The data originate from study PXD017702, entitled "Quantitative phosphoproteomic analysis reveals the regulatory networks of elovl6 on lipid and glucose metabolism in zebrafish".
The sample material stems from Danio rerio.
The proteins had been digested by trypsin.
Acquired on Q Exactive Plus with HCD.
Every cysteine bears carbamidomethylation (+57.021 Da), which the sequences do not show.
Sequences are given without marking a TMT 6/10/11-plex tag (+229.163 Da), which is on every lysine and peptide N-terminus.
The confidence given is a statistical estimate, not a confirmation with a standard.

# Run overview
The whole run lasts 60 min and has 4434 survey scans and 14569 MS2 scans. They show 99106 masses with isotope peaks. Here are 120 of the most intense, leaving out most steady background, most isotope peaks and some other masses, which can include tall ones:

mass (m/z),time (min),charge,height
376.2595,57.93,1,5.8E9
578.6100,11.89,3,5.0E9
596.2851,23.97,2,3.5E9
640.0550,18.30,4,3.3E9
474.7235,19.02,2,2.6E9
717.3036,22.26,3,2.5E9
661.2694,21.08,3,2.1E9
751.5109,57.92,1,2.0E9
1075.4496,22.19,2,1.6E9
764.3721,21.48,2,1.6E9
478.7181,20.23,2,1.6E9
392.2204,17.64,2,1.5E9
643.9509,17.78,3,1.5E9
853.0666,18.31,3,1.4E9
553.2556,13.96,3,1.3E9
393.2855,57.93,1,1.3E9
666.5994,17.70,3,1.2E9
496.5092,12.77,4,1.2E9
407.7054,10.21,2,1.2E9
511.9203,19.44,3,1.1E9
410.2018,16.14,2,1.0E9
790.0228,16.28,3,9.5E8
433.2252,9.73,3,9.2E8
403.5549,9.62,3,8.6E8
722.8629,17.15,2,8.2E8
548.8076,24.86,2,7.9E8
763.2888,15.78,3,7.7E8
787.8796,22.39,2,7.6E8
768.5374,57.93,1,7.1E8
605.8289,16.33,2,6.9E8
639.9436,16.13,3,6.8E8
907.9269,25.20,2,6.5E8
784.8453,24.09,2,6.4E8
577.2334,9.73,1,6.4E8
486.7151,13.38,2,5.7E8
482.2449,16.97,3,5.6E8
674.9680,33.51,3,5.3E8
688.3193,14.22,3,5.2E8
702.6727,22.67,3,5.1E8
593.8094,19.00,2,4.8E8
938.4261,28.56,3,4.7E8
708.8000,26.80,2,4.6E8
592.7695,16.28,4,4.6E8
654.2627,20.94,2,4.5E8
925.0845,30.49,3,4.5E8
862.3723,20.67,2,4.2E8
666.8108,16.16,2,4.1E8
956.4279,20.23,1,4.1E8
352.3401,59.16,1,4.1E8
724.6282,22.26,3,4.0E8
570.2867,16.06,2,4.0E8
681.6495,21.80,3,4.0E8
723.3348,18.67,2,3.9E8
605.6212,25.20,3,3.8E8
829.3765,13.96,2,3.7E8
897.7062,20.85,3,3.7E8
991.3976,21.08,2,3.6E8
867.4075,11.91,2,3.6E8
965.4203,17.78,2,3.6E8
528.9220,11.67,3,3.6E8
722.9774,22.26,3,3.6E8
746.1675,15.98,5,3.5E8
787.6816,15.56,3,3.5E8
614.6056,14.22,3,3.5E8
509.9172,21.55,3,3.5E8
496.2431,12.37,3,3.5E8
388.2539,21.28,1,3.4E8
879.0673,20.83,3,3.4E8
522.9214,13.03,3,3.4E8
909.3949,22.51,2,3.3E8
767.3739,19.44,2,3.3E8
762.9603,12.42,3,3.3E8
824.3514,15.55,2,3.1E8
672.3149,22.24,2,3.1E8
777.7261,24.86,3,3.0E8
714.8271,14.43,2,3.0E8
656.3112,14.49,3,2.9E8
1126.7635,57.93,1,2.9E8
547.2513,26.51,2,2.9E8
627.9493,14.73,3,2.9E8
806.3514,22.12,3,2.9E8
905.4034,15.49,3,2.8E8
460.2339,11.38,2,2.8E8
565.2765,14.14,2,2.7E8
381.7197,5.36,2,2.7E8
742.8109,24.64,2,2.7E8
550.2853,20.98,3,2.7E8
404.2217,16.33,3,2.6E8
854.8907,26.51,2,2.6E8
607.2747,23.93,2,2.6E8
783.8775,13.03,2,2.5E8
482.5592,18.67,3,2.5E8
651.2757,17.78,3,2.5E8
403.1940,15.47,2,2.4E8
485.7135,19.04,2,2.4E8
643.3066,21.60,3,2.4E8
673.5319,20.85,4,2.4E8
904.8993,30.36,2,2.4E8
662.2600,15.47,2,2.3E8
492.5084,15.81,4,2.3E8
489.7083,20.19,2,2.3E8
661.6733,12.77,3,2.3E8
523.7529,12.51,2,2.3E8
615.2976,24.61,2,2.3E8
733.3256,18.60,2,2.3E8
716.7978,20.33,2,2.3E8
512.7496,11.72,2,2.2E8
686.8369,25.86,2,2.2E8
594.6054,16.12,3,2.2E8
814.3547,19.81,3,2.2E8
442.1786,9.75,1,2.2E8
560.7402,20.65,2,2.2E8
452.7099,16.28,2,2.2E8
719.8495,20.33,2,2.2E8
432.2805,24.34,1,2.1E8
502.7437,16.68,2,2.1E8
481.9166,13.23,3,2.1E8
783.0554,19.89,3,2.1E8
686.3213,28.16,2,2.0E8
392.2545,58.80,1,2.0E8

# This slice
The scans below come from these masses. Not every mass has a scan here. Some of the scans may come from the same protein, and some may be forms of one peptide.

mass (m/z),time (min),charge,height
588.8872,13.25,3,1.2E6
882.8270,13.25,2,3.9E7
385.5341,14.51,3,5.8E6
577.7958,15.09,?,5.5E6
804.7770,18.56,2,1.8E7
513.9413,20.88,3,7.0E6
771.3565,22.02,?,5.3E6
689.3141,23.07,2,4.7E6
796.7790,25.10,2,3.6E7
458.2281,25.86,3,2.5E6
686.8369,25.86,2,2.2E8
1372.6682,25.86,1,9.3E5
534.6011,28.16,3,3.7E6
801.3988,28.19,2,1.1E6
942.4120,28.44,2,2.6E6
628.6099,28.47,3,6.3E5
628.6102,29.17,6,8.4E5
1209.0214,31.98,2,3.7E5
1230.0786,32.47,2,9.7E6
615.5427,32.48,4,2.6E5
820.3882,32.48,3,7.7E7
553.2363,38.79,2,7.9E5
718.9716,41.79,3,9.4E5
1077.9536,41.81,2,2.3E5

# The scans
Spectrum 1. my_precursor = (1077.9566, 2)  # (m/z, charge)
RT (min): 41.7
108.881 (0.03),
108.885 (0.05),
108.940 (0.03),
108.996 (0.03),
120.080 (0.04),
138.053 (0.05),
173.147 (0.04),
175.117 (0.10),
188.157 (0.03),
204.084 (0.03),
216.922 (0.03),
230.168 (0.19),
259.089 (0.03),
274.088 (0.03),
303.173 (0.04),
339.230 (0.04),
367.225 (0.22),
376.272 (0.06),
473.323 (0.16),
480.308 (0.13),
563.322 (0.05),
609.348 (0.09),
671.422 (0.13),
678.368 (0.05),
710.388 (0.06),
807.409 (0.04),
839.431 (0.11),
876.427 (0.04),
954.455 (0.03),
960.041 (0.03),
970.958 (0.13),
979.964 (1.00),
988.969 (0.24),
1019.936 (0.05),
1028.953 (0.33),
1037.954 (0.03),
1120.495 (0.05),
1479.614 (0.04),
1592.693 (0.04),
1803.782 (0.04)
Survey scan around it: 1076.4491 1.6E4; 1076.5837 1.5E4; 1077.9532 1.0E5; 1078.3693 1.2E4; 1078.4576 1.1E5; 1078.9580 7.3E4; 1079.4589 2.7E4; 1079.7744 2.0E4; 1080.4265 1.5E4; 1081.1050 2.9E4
Annotated peaks:
m/z 175.117: y1 +R
m/z 303.173: y2 +Q
m/z 563.322: y4 +FL
m/z 710.388: y5 +F
m/z 839.431: y6 +E
m/z 954.455: y7 +D
m/z 367.225: b1 +H
m/z 480.308: b2 +I
m/z 609.348: b3 +E
m/z 678.368: b4-98
m/z 807.409: b5-98
m/z 339.230: a1
m/z 1028.953: prec-98^2
m/z 120.080: imm(F)
m/z 230.168: intact tag
Matches:
1. HIES(ph)ES(ph)EDEFFLQR 99%
Source protein: Prestin (slc26a5, Q7T2C4)

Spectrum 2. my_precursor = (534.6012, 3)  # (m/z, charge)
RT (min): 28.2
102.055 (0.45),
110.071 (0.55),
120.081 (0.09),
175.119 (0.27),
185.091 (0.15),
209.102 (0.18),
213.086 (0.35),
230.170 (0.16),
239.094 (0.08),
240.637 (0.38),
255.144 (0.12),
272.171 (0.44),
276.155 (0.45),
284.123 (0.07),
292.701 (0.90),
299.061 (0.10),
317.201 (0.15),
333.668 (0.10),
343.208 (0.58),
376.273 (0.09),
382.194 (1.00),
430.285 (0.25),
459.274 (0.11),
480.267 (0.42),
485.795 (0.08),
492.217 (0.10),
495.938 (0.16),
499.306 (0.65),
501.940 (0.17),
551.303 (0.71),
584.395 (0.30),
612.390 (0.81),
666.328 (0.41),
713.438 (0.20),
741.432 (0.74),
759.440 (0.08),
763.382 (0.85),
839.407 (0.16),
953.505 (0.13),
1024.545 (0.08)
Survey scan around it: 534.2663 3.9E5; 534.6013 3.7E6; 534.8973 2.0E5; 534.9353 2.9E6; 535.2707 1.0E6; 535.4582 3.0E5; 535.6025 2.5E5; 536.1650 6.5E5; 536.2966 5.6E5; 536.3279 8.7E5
Annotated peaks:
m/z 175.119: y1 +R
m/z 272.171: y2 +P
m/z 343.208: y3 +A
m/z 480.267: y4 +H
m/z 240.637: y4^2
m/z 551.303: y5 +A
m/z 276.155: y5^2
m/z 666.328: y6 +D
m/z 333.668: y6^2
m/z 763.382: y7 +P
m/z 382.194: y7^2
m/z 317.201: b1 +S
m/z 430.285: b2 +L
m/z 839.407: b5 +S(ph)LE
m/z 255.144: y2-17
m/z 499.306: b3-98
m/z 612.390: b4-98
m/z 741.432: b5-98
m/z 953.505: b7-98
m/z 1024.545: b8-98
m/z 501.940: prec-98^3
m/z 185.091: internal PD-28
m/z 209.102: internal AH
m/z 213.086: internal PD
m/z 284.123: internal PDA
m/z 492.217: internal PDAHA
m/z 102.055: imm(E)
m/z 110.071: imm(H)
m/z 230.170: intact tag
Matches:
1. SLS(ph)LEPDAHAPR 99%
Source protein: Kinesin-like protein KIF16B isoform X1 (kif16ba, A0AC58JWD7)

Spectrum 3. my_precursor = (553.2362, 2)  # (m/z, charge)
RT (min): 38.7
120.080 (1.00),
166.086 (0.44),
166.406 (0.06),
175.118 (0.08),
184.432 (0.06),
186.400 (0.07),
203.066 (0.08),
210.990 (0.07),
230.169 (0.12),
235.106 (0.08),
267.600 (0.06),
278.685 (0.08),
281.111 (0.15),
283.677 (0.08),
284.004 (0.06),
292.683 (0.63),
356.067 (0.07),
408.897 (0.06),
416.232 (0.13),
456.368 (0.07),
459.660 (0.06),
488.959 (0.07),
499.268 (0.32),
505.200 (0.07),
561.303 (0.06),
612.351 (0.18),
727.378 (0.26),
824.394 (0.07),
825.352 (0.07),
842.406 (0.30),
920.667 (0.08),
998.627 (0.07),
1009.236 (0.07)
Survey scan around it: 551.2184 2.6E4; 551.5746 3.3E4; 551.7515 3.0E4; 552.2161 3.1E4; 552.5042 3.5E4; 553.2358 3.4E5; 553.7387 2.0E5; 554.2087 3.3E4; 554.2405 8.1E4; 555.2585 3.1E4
Annotated peaks:
m/z 166.086: y1 +F
m/z 281.111: y2 +D
m/z 416.232: b2 +AD
m/z 825.352: b5 +T(ph)LD
m/z 499.268: b3-98
m/z 612.351: b4-98
m/z 727.378: b5-98
m/z 842.406: b6-98
m/z 120.080: imm(F)
m/z 230.169: intact tag
Matches:
1. ADT(ph)LDDF 90%
Source protein: U6 snRNA-associated Sm-like protein LSm1 (lsm1, Q6DBW5)

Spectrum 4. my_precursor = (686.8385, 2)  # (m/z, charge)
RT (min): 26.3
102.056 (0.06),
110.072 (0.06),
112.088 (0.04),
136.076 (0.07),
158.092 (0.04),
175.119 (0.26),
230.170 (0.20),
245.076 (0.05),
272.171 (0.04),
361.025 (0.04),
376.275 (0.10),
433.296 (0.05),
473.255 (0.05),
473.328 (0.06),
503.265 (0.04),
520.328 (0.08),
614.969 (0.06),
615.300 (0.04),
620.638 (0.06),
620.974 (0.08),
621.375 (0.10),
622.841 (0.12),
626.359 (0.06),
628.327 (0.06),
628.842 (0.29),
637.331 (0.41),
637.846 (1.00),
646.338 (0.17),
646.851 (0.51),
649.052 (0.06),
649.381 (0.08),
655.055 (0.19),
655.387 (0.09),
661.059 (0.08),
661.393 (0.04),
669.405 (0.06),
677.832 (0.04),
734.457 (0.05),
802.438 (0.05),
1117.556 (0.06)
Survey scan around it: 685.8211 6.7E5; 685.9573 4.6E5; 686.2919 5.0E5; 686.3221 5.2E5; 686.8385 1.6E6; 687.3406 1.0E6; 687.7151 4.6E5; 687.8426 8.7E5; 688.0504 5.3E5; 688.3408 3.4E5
Annotated peaks:
m/z 175.119: y1 +R
m/z 802.438: y7
m/z 158.092: y1-17
m/z 626.359: y5-18
m/z 473.255: b3-98
m/z 637.846: prec-98^2
m/z 677.832: prec-18^2
m/z 102.056: imm(E)
m/z 112.088: imm(R-17)
m/z 230.170: intact tag
Matches:
1. SSS(ph)TGNLLER 25%
2. S(ph)SSTGNLLER 20%
3. SS(ph)STGNLLER 15%
4. none of these 40%
The peaks do not settle the modification site.
Source protein: BAR/IMD domain-containing adapter protein 2 (baiap2a, A0A8M2BAV5), if the peptide is right

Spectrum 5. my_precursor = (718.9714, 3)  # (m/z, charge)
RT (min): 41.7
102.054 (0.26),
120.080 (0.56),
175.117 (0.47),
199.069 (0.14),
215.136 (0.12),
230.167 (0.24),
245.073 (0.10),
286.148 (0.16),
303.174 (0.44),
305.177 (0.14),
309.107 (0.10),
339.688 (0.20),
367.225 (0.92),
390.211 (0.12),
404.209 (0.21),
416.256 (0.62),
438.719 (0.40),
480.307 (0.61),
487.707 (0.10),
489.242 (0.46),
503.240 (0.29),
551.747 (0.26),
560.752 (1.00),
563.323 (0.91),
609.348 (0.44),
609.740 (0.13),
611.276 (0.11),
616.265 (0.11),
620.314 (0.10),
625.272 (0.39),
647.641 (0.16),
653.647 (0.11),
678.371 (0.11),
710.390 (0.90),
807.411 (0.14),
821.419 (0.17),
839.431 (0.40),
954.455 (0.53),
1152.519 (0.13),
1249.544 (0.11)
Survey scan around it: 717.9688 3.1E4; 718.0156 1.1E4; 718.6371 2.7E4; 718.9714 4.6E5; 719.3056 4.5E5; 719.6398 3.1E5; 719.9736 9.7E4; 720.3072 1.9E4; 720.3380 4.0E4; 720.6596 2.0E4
Same neutral mass as scan 1, in a different charge state and at about the same time. The peaks in common include scan 1's b2, b3, y1, y2, y4, y5, y6 and y7.
Annotated peaks:
m/z 175.117: y1 +R
m/z 303.174: y2 +Q
m/z 416.256: y3 +L
m/z 563.323: y4 +F
m/z 710.390: y5 +F
m/z 839.431: y6 +E
m/z 954.455: y7 +D
m/z 367.225: b1 +H
m/z 480.307: b2 +I
m/z 609.348: b3 +E
m/z 305.177: b3^2
m/z 286.148: y2-17
m/z 821.419: y6-18
m/z 1152.519: y9-98
m/z 678.371: b4-98
m/z 339.688: b4-98^2
m/z 807.411: b5-98
m/z 404.209: b5-98^2
m/z 487.707: b6-98^2
m/z 609.740: b8-98^2
m/z 245.073: internal ED
m/z 102.054: imm(E)
m/z 120.080: imm(F)
m/z 230.167: intact tag
Matches:
1. HIES(ph)ES(ph)EDEFFLQR 99%
Source protein: Prestin (slc26a5, Q7T2C4)

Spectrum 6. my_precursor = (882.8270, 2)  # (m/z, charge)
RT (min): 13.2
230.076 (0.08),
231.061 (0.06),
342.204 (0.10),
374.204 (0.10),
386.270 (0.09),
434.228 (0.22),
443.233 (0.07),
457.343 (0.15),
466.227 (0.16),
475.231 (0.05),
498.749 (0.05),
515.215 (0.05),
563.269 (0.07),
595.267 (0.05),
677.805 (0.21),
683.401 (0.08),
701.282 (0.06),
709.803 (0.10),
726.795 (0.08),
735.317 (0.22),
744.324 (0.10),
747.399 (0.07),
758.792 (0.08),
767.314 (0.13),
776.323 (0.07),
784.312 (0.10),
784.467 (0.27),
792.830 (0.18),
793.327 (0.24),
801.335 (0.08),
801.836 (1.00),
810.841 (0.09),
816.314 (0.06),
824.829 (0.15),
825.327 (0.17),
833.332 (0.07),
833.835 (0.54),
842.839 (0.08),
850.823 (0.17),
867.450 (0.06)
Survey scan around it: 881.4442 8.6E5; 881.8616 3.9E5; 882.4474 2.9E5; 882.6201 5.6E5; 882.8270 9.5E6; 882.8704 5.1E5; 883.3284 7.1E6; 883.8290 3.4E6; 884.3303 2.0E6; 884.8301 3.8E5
Annotated peaks:
m/z 386.270: b1 +R
m/z 747.399: b4 +VM(ox)D
m/z 515.215: b6^2 +S(ph)D
m/z 701.282: b9^2 +EEN
m/z 758.792: b10^2 +D
m/z 231.061: y2-18
m/z 683.401: b4-64
m/z 466.227: b6-98^2
m/z 595.267: b8-98^2
m/z 709.803: b10-98^2
m/z 767.314: b11-98^2
m/z 457.343: a2
m/z 833.835: prec-98^2
m/z 850.823: prec-64^2
Matches:
1. RVM(ox)DS(ph)DEENDDD 99%
Source protein: Programmed cell death protein 5 (pdcd5, Q7ZUZ4)

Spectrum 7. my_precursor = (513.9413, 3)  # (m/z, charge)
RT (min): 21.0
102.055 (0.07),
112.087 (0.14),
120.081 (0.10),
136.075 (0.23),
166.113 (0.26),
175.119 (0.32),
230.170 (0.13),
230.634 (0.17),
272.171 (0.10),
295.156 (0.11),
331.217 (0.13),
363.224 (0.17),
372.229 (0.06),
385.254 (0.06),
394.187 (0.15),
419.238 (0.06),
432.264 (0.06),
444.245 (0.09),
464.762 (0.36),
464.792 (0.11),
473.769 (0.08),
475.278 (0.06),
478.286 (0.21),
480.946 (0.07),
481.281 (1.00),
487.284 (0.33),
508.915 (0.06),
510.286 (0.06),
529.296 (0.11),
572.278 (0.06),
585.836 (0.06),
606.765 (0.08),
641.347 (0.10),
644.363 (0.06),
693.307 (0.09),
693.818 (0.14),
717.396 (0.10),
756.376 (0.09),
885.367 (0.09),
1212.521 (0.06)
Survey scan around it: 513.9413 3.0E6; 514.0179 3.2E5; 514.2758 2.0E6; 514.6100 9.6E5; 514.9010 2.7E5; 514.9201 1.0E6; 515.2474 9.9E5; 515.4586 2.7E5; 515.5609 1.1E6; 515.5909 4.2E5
Annotated peaks:
m/z 175.119: y1 +R
m/z 272.171: y2 +P
m/z 385.254: y3 +L
m/z 331.217: b1 +T
m/z 432.264: b2 +T
m/z 717.396: b5 +VGE
m/z 363.224: y6-98^2
m/z 529.296: b8-98^2
m/z 585.836: b9-98^2
m/z 481.281: prec-98^3
m/z 102.055: imm(E)
m/z 112.087: imm(R-17)
m/z 230.170: intact tag
Matches:
1. TTVGETRT(ph)LPR 60%
2. TTVGET(ph)RTLPR 35%
The peaks do not settle the modification site.
Source protein: BAR/IMD domain-containing adapter protein 2 (baiap2a, A0A8M2BAV5)

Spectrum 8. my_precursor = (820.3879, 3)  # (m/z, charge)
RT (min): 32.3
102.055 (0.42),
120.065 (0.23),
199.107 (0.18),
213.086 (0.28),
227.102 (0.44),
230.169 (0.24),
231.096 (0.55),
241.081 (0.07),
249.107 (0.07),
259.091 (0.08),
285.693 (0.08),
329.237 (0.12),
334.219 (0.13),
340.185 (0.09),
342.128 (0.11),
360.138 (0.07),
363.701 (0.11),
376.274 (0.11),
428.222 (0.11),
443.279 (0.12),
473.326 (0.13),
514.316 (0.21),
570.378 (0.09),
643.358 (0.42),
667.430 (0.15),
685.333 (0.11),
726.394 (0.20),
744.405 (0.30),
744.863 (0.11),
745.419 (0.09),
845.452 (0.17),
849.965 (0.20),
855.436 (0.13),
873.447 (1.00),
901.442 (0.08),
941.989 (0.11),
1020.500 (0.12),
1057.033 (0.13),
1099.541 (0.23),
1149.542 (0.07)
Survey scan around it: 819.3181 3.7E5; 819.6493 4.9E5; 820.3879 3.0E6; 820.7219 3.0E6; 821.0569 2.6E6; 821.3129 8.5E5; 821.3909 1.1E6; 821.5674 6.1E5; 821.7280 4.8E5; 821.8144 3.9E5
Annotated peaks:
m/z 120.065: y1 +T
m/z 249.107: y2 +E
m/z 329.237: b1 +V
m/z 443.279: b2 +N
m/z 514.316: b3 +A
m/z 643.358: b4 +E
m/z 744.405: b5 +T
m/z 873.447: b6 +E
m/z 1099.541: b8 +PE
m/z 849.965: b11^2 +LEK
m/z 102.055: y1-18
m/z 231.096: y2-18
m/z 360.138: y3-18
m/z 1020.500: y7-98
m/z 1149.542: y8-98
m/z 744.863: y11-98^2
m/z 726.394: b5-18
m/z 855.436: b6-18
m/z 941.989: b13-98^2
m/z 1057.033: b15-98^2
m/z 845.452: a6
m/z 199.107: internal EP-28
m/z 227.102: internal EP
m/z 241.081: internal EE-18
m/z 259.091: internal EE
m/z 340.185: internal PEL
m/z 230.169: intact tag
Matches:
1. VNAETEPELEKS(ph)DTEET 98%
Source protein: RNA binding motif protein 16-like (scaf8, A0AC36JYR4)

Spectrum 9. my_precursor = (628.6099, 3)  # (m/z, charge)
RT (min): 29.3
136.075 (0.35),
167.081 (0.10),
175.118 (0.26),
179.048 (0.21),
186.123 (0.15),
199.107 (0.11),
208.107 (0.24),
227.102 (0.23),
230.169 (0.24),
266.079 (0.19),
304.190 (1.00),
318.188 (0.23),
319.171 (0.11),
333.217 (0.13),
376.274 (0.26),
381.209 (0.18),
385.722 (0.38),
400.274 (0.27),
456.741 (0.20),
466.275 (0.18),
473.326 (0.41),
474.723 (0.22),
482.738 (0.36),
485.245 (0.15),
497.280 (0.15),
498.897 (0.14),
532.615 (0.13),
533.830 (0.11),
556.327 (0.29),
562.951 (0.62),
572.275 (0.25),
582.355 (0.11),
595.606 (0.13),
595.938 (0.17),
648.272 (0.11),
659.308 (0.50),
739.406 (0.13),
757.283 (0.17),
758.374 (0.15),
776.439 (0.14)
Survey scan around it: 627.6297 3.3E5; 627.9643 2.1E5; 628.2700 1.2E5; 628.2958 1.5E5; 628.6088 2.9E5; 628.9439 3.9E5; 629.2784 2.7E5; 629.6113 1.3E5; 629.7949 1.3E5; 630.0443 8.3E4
Annotated peaks:
m/z 175.118: y1 +R
m/z 757.283: y7
m/z 400.274: b2 +GI
m/z 485.245: y5-98
m/z 572.275: y6-98
m/z 659.308: y7-98
m/z 758.374: y8-98
m/z 556.327: b4-98
m/z 136.075: imm(Y)
m/z 230.169: intact tag
Matches:
1. GISS(ph)PYNVSSGPSS(ph)R 40%
2. GISS(ph)PYNVSSGPS(ph)SR 35%
3. GIS(ph)SPYNVSSGPSS(ph)R 10%
4. GIS(ph)SPYNVSSGPS(ph)SR 5%
The peaks do not settle the modification site.
Source protein: Desmoplakin-A (dspa, A0A8M2BID5)

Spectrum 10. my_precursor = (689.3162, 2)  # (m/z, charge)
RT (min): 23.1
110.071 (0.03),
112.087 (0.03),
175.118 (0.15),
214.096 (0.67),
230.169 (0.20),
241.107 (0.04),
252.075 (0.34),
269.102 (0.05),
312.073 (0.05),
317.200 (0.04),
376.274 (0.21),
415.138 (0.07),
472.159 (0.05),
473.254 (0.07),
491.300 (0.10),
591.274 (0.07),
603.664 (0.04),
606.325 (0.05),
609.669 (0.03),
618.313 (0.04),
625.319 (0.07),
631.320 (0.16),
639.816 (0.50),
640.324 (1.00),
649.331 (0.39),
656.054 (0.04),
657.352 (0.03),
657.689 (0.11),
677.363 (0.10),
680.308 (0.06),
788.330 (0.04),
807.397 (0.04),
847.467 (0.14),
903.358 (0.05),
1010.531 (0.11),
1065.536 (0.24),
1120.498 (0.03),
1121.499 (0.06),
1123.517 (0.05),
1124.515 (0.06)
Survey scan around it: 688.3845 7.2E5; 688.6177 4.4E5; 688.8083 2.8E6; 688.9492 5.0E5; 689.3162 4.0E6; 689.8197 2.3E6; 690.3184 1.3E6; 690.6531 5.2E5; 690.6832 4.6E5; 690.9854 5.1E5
Annotated peaks:
m/z 175.118: y1 +R
m/z 807.397: y7
m/z 317.200: b1 +S
m/z 473.254: b3-98
m/z 640.324: prec-98^2
m/z 680.308: prec-18^2
m/z 112.087: imm(R-17)
m/z 230.169: intact tag
Matches:
1. SSS(ph)MTTGLER 20%
2. SS(ph)SMTTGLER 15%
3. none of these 65%
The peaks do not settle the modification site.
Source protein: a variant or close relative of BAR/IMD domain-containing adapter protein 2 (baiap2a, A0A8M2BAV5), if the peptide is right

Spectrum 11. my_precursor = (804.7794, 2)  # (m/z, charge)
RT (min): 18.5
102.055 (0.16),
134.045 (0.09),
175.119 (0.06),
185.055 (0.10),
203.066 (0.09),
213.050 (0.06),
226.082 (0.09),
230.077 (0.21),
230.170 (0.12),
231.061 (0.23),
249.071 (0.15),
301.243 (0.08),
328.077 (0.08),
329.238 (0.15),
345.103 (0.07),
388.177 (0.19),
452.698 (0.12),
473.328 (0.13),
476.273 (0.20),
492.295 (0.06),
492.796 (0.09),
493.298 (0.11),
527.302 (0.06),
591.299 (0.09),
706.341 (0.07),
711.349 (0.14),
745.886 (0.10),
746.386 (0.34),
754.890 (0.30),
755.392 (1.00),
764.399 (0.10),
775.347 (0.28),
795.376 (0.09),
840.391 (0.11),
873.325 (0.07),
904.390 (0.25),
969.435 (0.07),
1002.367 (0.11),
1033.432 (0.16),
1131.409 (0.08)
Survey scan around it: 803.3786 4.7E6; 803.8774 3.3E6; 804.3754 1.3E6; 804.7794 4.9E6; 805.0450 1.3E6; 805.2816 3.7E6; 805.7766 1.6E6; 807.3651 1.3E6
Annotated peaks:
m/z 134.045: y1 +D
m/z 249.071: y2 +D
m/z 329.238: b1 +V
m/z 476.273: b2 +M(ox)
m/z 591.299: b3 +D
m/z 873.325: b5 +S(ph)D
m/z 1002.367: b6 +E
m/z 1131.409: b7 +E
m/z 231.061: y2-18
m/z 527.302: b3-64
m/z 775.347: b5-98
m/z 904.390: b6-98
m/z 1033.432: b7-98
m/z 301.243: a1
m/z 345.103: internal NDD
m/z 102.055: imm(E)
m/z 230.170: intact tag
Matches:
1. VM(ox)DS(ph)DEENDDD 99%
Source protein: Programmed cell death protein 5 (pdcd5, Q7ZUZ4)

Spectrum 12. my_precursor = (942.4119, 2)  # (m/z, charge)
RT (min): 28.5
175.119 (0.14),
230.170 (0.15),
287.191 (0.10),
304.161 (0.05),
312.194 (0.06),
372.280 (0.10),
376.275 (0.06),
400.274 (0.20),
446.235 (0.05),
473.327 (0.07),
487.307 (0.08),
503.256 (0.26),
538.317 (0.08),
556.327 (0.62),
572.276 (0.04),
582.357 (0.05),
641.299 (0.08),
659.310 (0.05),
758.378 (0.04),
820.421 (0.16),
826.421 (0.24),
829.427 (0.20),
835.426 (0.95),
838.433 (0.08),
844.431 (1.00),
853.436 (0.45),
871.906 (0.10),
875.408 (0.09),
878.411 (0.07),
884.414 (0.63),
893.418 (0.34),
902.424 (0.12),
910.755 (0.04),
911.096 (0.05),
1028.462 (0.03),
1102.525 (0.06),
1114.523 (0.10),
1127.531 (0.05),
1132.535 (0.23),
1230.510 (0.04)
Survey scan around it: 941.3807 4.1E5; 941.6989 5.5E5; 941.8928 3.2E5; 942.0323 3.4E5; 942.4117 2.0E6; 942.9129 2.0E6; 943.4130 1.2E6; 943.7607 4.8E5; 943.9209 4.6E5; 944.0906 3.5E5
Annotated peaks:
m/z 175.119: y1 +R
m/z 446.235: y4 +PSS
m/z 503.256: y5 +G
m/z 1230.510: y11
m/z 287.191: b1 +G
m/z 400.274: b2 +I
m/z 487.307: b3 +S
m/z 1028.462: b7
m/z 1127.531: b8 +V
m/z 572.276: y6-98
m/z 659.310: y7-98
m/z 758.378: y8-98
m/z 1132.535: y11-98
m/z 556.327: b4-98
m/z 372.280: a2
m/z 893.418: prec-98^2
m/z 230.170: intact tag
Matches:
1. GISS(ph)PYNVSS(ph)GPSSR 85%
2. GISS(ph)PYNVS(ph)SGPSSR 15%
The peaks do not settle the modification site.
Source protein: Desmoplakin-A (dspa, A0A8M2BID5)

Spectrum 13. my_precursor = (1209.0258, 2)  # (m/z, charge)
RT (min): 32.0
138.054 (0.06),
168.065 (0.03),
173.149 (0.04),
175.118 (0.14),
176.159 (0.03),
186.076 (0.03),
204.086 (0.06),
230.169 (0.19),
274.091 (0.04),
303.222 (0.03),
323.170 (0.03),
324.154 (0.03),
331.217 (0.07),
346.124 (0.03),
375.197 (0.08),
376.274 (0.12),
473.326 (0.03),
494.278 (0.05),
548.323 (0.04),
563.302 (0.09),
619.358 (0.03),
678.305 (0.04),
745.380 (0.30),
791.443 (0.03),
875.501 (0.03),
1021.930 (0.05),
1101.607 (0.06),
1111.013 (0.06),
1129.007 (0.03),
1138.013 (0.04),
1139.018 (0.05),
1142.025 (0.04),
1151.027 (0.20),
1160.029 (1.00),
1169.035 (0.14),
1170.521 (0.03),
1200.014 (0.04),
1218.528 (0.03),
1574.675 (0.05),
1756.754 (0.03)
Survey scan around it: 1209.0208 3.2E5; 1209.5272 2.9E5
Annotated peaks:
m/z 175.118: y1 +R
m/z 375.197: y3 +AE
m/z 745.380: y7
m/z 1756.754: y18
m/z 331.217: b1 +T
m/z 494.278: b2 +Y
m/z 1218.528: y12-18
m/z 563.302: b3-98
m/z 1574.675: b14-98
m/z 303.222: a1
m/z 1160.029: prec-98^2
m/z 1200.014: prec-18^2
m/z 230.169: intact tag
Matches:
1. TYS(ph)TSSASSGTSMDGLAEAER 75%
2. none of these 25%
Source protein: Telomerase-binding protein EST1A (smg6, A0A0R4IZ84), if the peptide is right

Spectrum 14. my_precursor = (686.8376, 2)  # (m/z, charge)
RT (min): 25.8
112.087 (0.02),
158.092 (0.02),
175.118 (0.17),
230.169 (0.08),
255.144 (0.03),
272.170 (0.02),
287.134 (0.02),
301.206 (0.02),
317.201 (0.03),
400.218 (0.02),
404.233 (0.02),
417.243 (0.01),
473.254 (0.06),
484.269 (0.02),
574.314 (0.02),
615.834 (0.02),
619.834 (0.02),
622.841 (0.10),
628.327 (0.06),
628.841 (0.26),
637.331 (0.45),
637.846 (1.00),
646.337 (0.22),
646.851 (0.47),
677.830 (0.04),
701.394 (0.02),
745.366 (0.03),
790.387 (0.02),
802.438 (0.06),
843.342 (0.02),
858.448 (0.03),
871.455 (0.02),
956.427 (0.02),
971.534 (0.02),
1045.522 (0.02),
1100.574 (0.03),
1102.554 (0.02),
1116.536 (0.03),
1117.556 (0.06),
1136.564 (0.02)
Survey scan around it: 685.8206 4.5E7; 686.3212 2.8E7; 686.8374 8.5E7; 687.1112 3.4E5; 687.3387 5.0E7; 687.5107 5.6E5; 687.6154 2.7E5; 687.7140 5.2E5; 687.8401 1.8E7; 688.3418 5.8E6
Annotated peaks:
m/z 175.118: y1 +R
m/z 417.243: y3 +LE
m/z 701.394: y6 +GNL
m/z 802.438: y7 +T
m/z 317.201: b1 +S
m/z 404.233: b2 +S
m/z 843.342: b6
m/z 956.427: b7 +L
m/z 158.092: y1-17
m/z 287.134: y2-17
m/z 400.218: y3-17
m/z 871.455: y8-98
m/z 473.254: b3-98
m/z 745.366: b6-98
m/z 858.448: b7-98
m/z 971.534: b8-98
m/z 1100.574: b9-98
m/z 637.846: prec-98^2
m/z 677.830: prec-18^2
m/z 112.087: imm(R-17)
m/z 230.169: intact tag
Matches:
1. SSS(ph)TGNLLER 98%
Source protein: BAR/IMD domain-containing adapter protein 2 (baiap2a, A0A8M2BAV5)

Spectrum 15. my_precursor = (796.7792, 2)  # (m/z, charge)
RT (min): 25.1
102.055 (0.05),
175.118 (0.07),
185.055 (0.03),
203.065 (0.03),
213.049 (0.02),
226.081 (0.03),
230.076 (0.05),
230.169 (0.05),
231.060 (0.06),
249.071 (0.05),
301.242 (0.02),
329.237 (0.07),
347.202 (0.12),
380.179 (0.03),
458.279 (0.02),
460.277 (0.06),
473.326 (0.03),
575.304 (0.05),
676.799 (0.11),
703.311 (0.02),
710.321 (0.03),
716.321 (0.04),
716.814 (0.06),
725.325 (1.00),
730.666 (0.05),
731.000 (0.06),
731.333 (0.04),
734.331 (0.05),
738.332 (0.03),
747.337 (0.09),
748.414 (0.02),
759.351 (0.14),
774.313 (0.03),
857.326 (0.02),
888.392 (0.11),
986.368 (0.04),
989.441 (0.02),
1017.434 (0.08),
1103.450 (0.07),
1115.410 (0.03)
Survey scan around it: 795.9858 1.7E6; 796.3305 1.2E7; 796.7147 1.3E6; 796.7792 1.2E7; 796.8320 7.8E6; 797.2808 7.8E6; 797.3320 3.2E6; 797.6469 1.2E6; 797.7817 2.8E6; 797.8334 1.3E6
Relative to scan 11, this peptide measures about 16.00 Da lighter. Shared peaks include scan 11's b1 and y2. Shifted by that mass: scan 11's b2 to 460.277, b3 to 575.304, b5 to 857.326, b6 to 986.368, b7 to 1115.410.
Annotated peaks:
m/z 249.071: y2 +DD
m/z 329.237: b1 +V
m/z 460.277: b2 +M
m/z 575.304: b3 +D
m/z 857.326: b5 +S(ph)D
m/z 986.368: b6 +E
m/z 1115.410: b7 +E
m/z 231.060: y2-18
m/z 759.351: b5-98
m/z 888.392: b6-98
m/z 1017.434: b7-98
m/z 301.242: a1
m/z 102.055: imm(E)
m/z 230.169: intact tag
Matches:
1. VMDS(ph)DEENDDD 99%
Source protein: Programmed cell death protein 5 (pdcd5, Q7ZUZ4)

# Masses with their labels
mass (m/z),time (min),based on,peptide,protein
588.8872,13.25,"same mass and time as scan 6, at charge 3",RVM(ox)DS(ph)DEENDDD,pdcd5
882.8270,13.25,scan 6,RVM(ox)DS(ph)DEENDDD,pdcd5
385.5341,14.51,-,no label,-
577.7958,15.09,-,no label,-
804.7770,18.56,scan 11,VM(ox)DS(ph)DEENDDD,pdcd5
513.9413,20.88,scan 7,TTVGETRT(ph)LPR (site uncertain),baiap2a
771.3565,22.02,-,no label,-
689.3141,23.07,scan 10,SSS(ph)MTTGLER (only a guess),"a variant or close relative of baiap2a, if the peptide is right"
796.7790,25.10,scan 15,VMDS(ph)DEENDDD,pdcd5
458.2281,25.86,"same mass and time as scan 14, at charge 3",SSS(ph)TGNLLER,baiap2a
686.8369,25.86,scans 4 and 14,SSS(ph)TGNLLER,baiap2a
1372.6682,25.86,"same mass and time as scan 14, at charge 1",SSS(ph)TGNLLER,baiap2a
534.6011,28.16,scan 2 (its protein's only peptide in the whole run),SLS(ph)LEPDAHAPR,kif16ba (rests on one peptide)
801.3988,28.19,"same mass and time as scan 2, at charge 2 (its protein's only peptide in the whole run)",SLS(ph)LEPDAHAPR,kif16ba (rests on one peptide)
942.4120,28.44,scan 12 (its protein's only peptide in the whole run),GISS(ph)PYNVSS(ph)GPSSR (site uncertain),dspa (rests on one peptide)
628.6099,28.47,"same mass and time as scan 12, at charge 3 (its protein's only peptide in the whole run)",GISS(ph)PYNVSS(ph)GPSSR (site uncertain),dspa (rests on one peptide)
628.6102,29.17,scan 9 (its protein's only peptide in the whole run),GISS(ph)PYNVSSGPSS(ph)R (site uncertain),dspa (rests on one peptide)
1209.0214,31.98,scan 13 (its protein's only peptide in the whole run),TYS(ph)TSSASSGTSMDGLAEAER (uncertain),"smg6, if the peptide is right (rests on one peptide)"
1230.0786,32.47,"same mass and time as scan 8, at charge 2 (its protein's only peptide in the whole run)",VNAETEPELEKS(ph)DTEET,scaf8 (rests on one peptide)
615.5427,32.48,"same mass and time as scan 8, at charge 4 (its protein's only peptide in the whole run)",VNAETEPELEKS(ph)DTEET,scaf8 (rests on one peptide)
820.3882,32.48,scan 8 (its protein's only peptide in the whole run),VNAETEPELEKS(ph)DTEET,scaf8 (rests on one peptide)
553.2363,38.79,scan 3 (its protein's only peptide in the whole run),ADT(ph)LDDF,lsm1 (rests on one peptide)
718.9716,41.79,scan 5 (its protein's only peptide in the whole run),HIES(ph)ES(ph)EDEFFLQR,slc26a5 (rests on one peptide)
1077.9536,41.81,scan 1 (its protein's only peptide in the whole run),HIES(ph)ES(ph)EDEFFLQR,slc26a5 (rests on one peptide)

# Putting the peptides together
- Scans 6, 11 and 15: 2 peptides of Programmed cell death protein 5 (pdcd5, Q7ZUZ4). These scans cover residues 117-128 of its 128 residues.
- Scans 7 and 14: 2 peptides of BAR/IMD domain-containing adapter protein 2 (baiap2a, A0A8M2BAV5). These scans cover residues 370-380 and 469-478 of its 549 residues. Scans 4 and 10 may belong here too.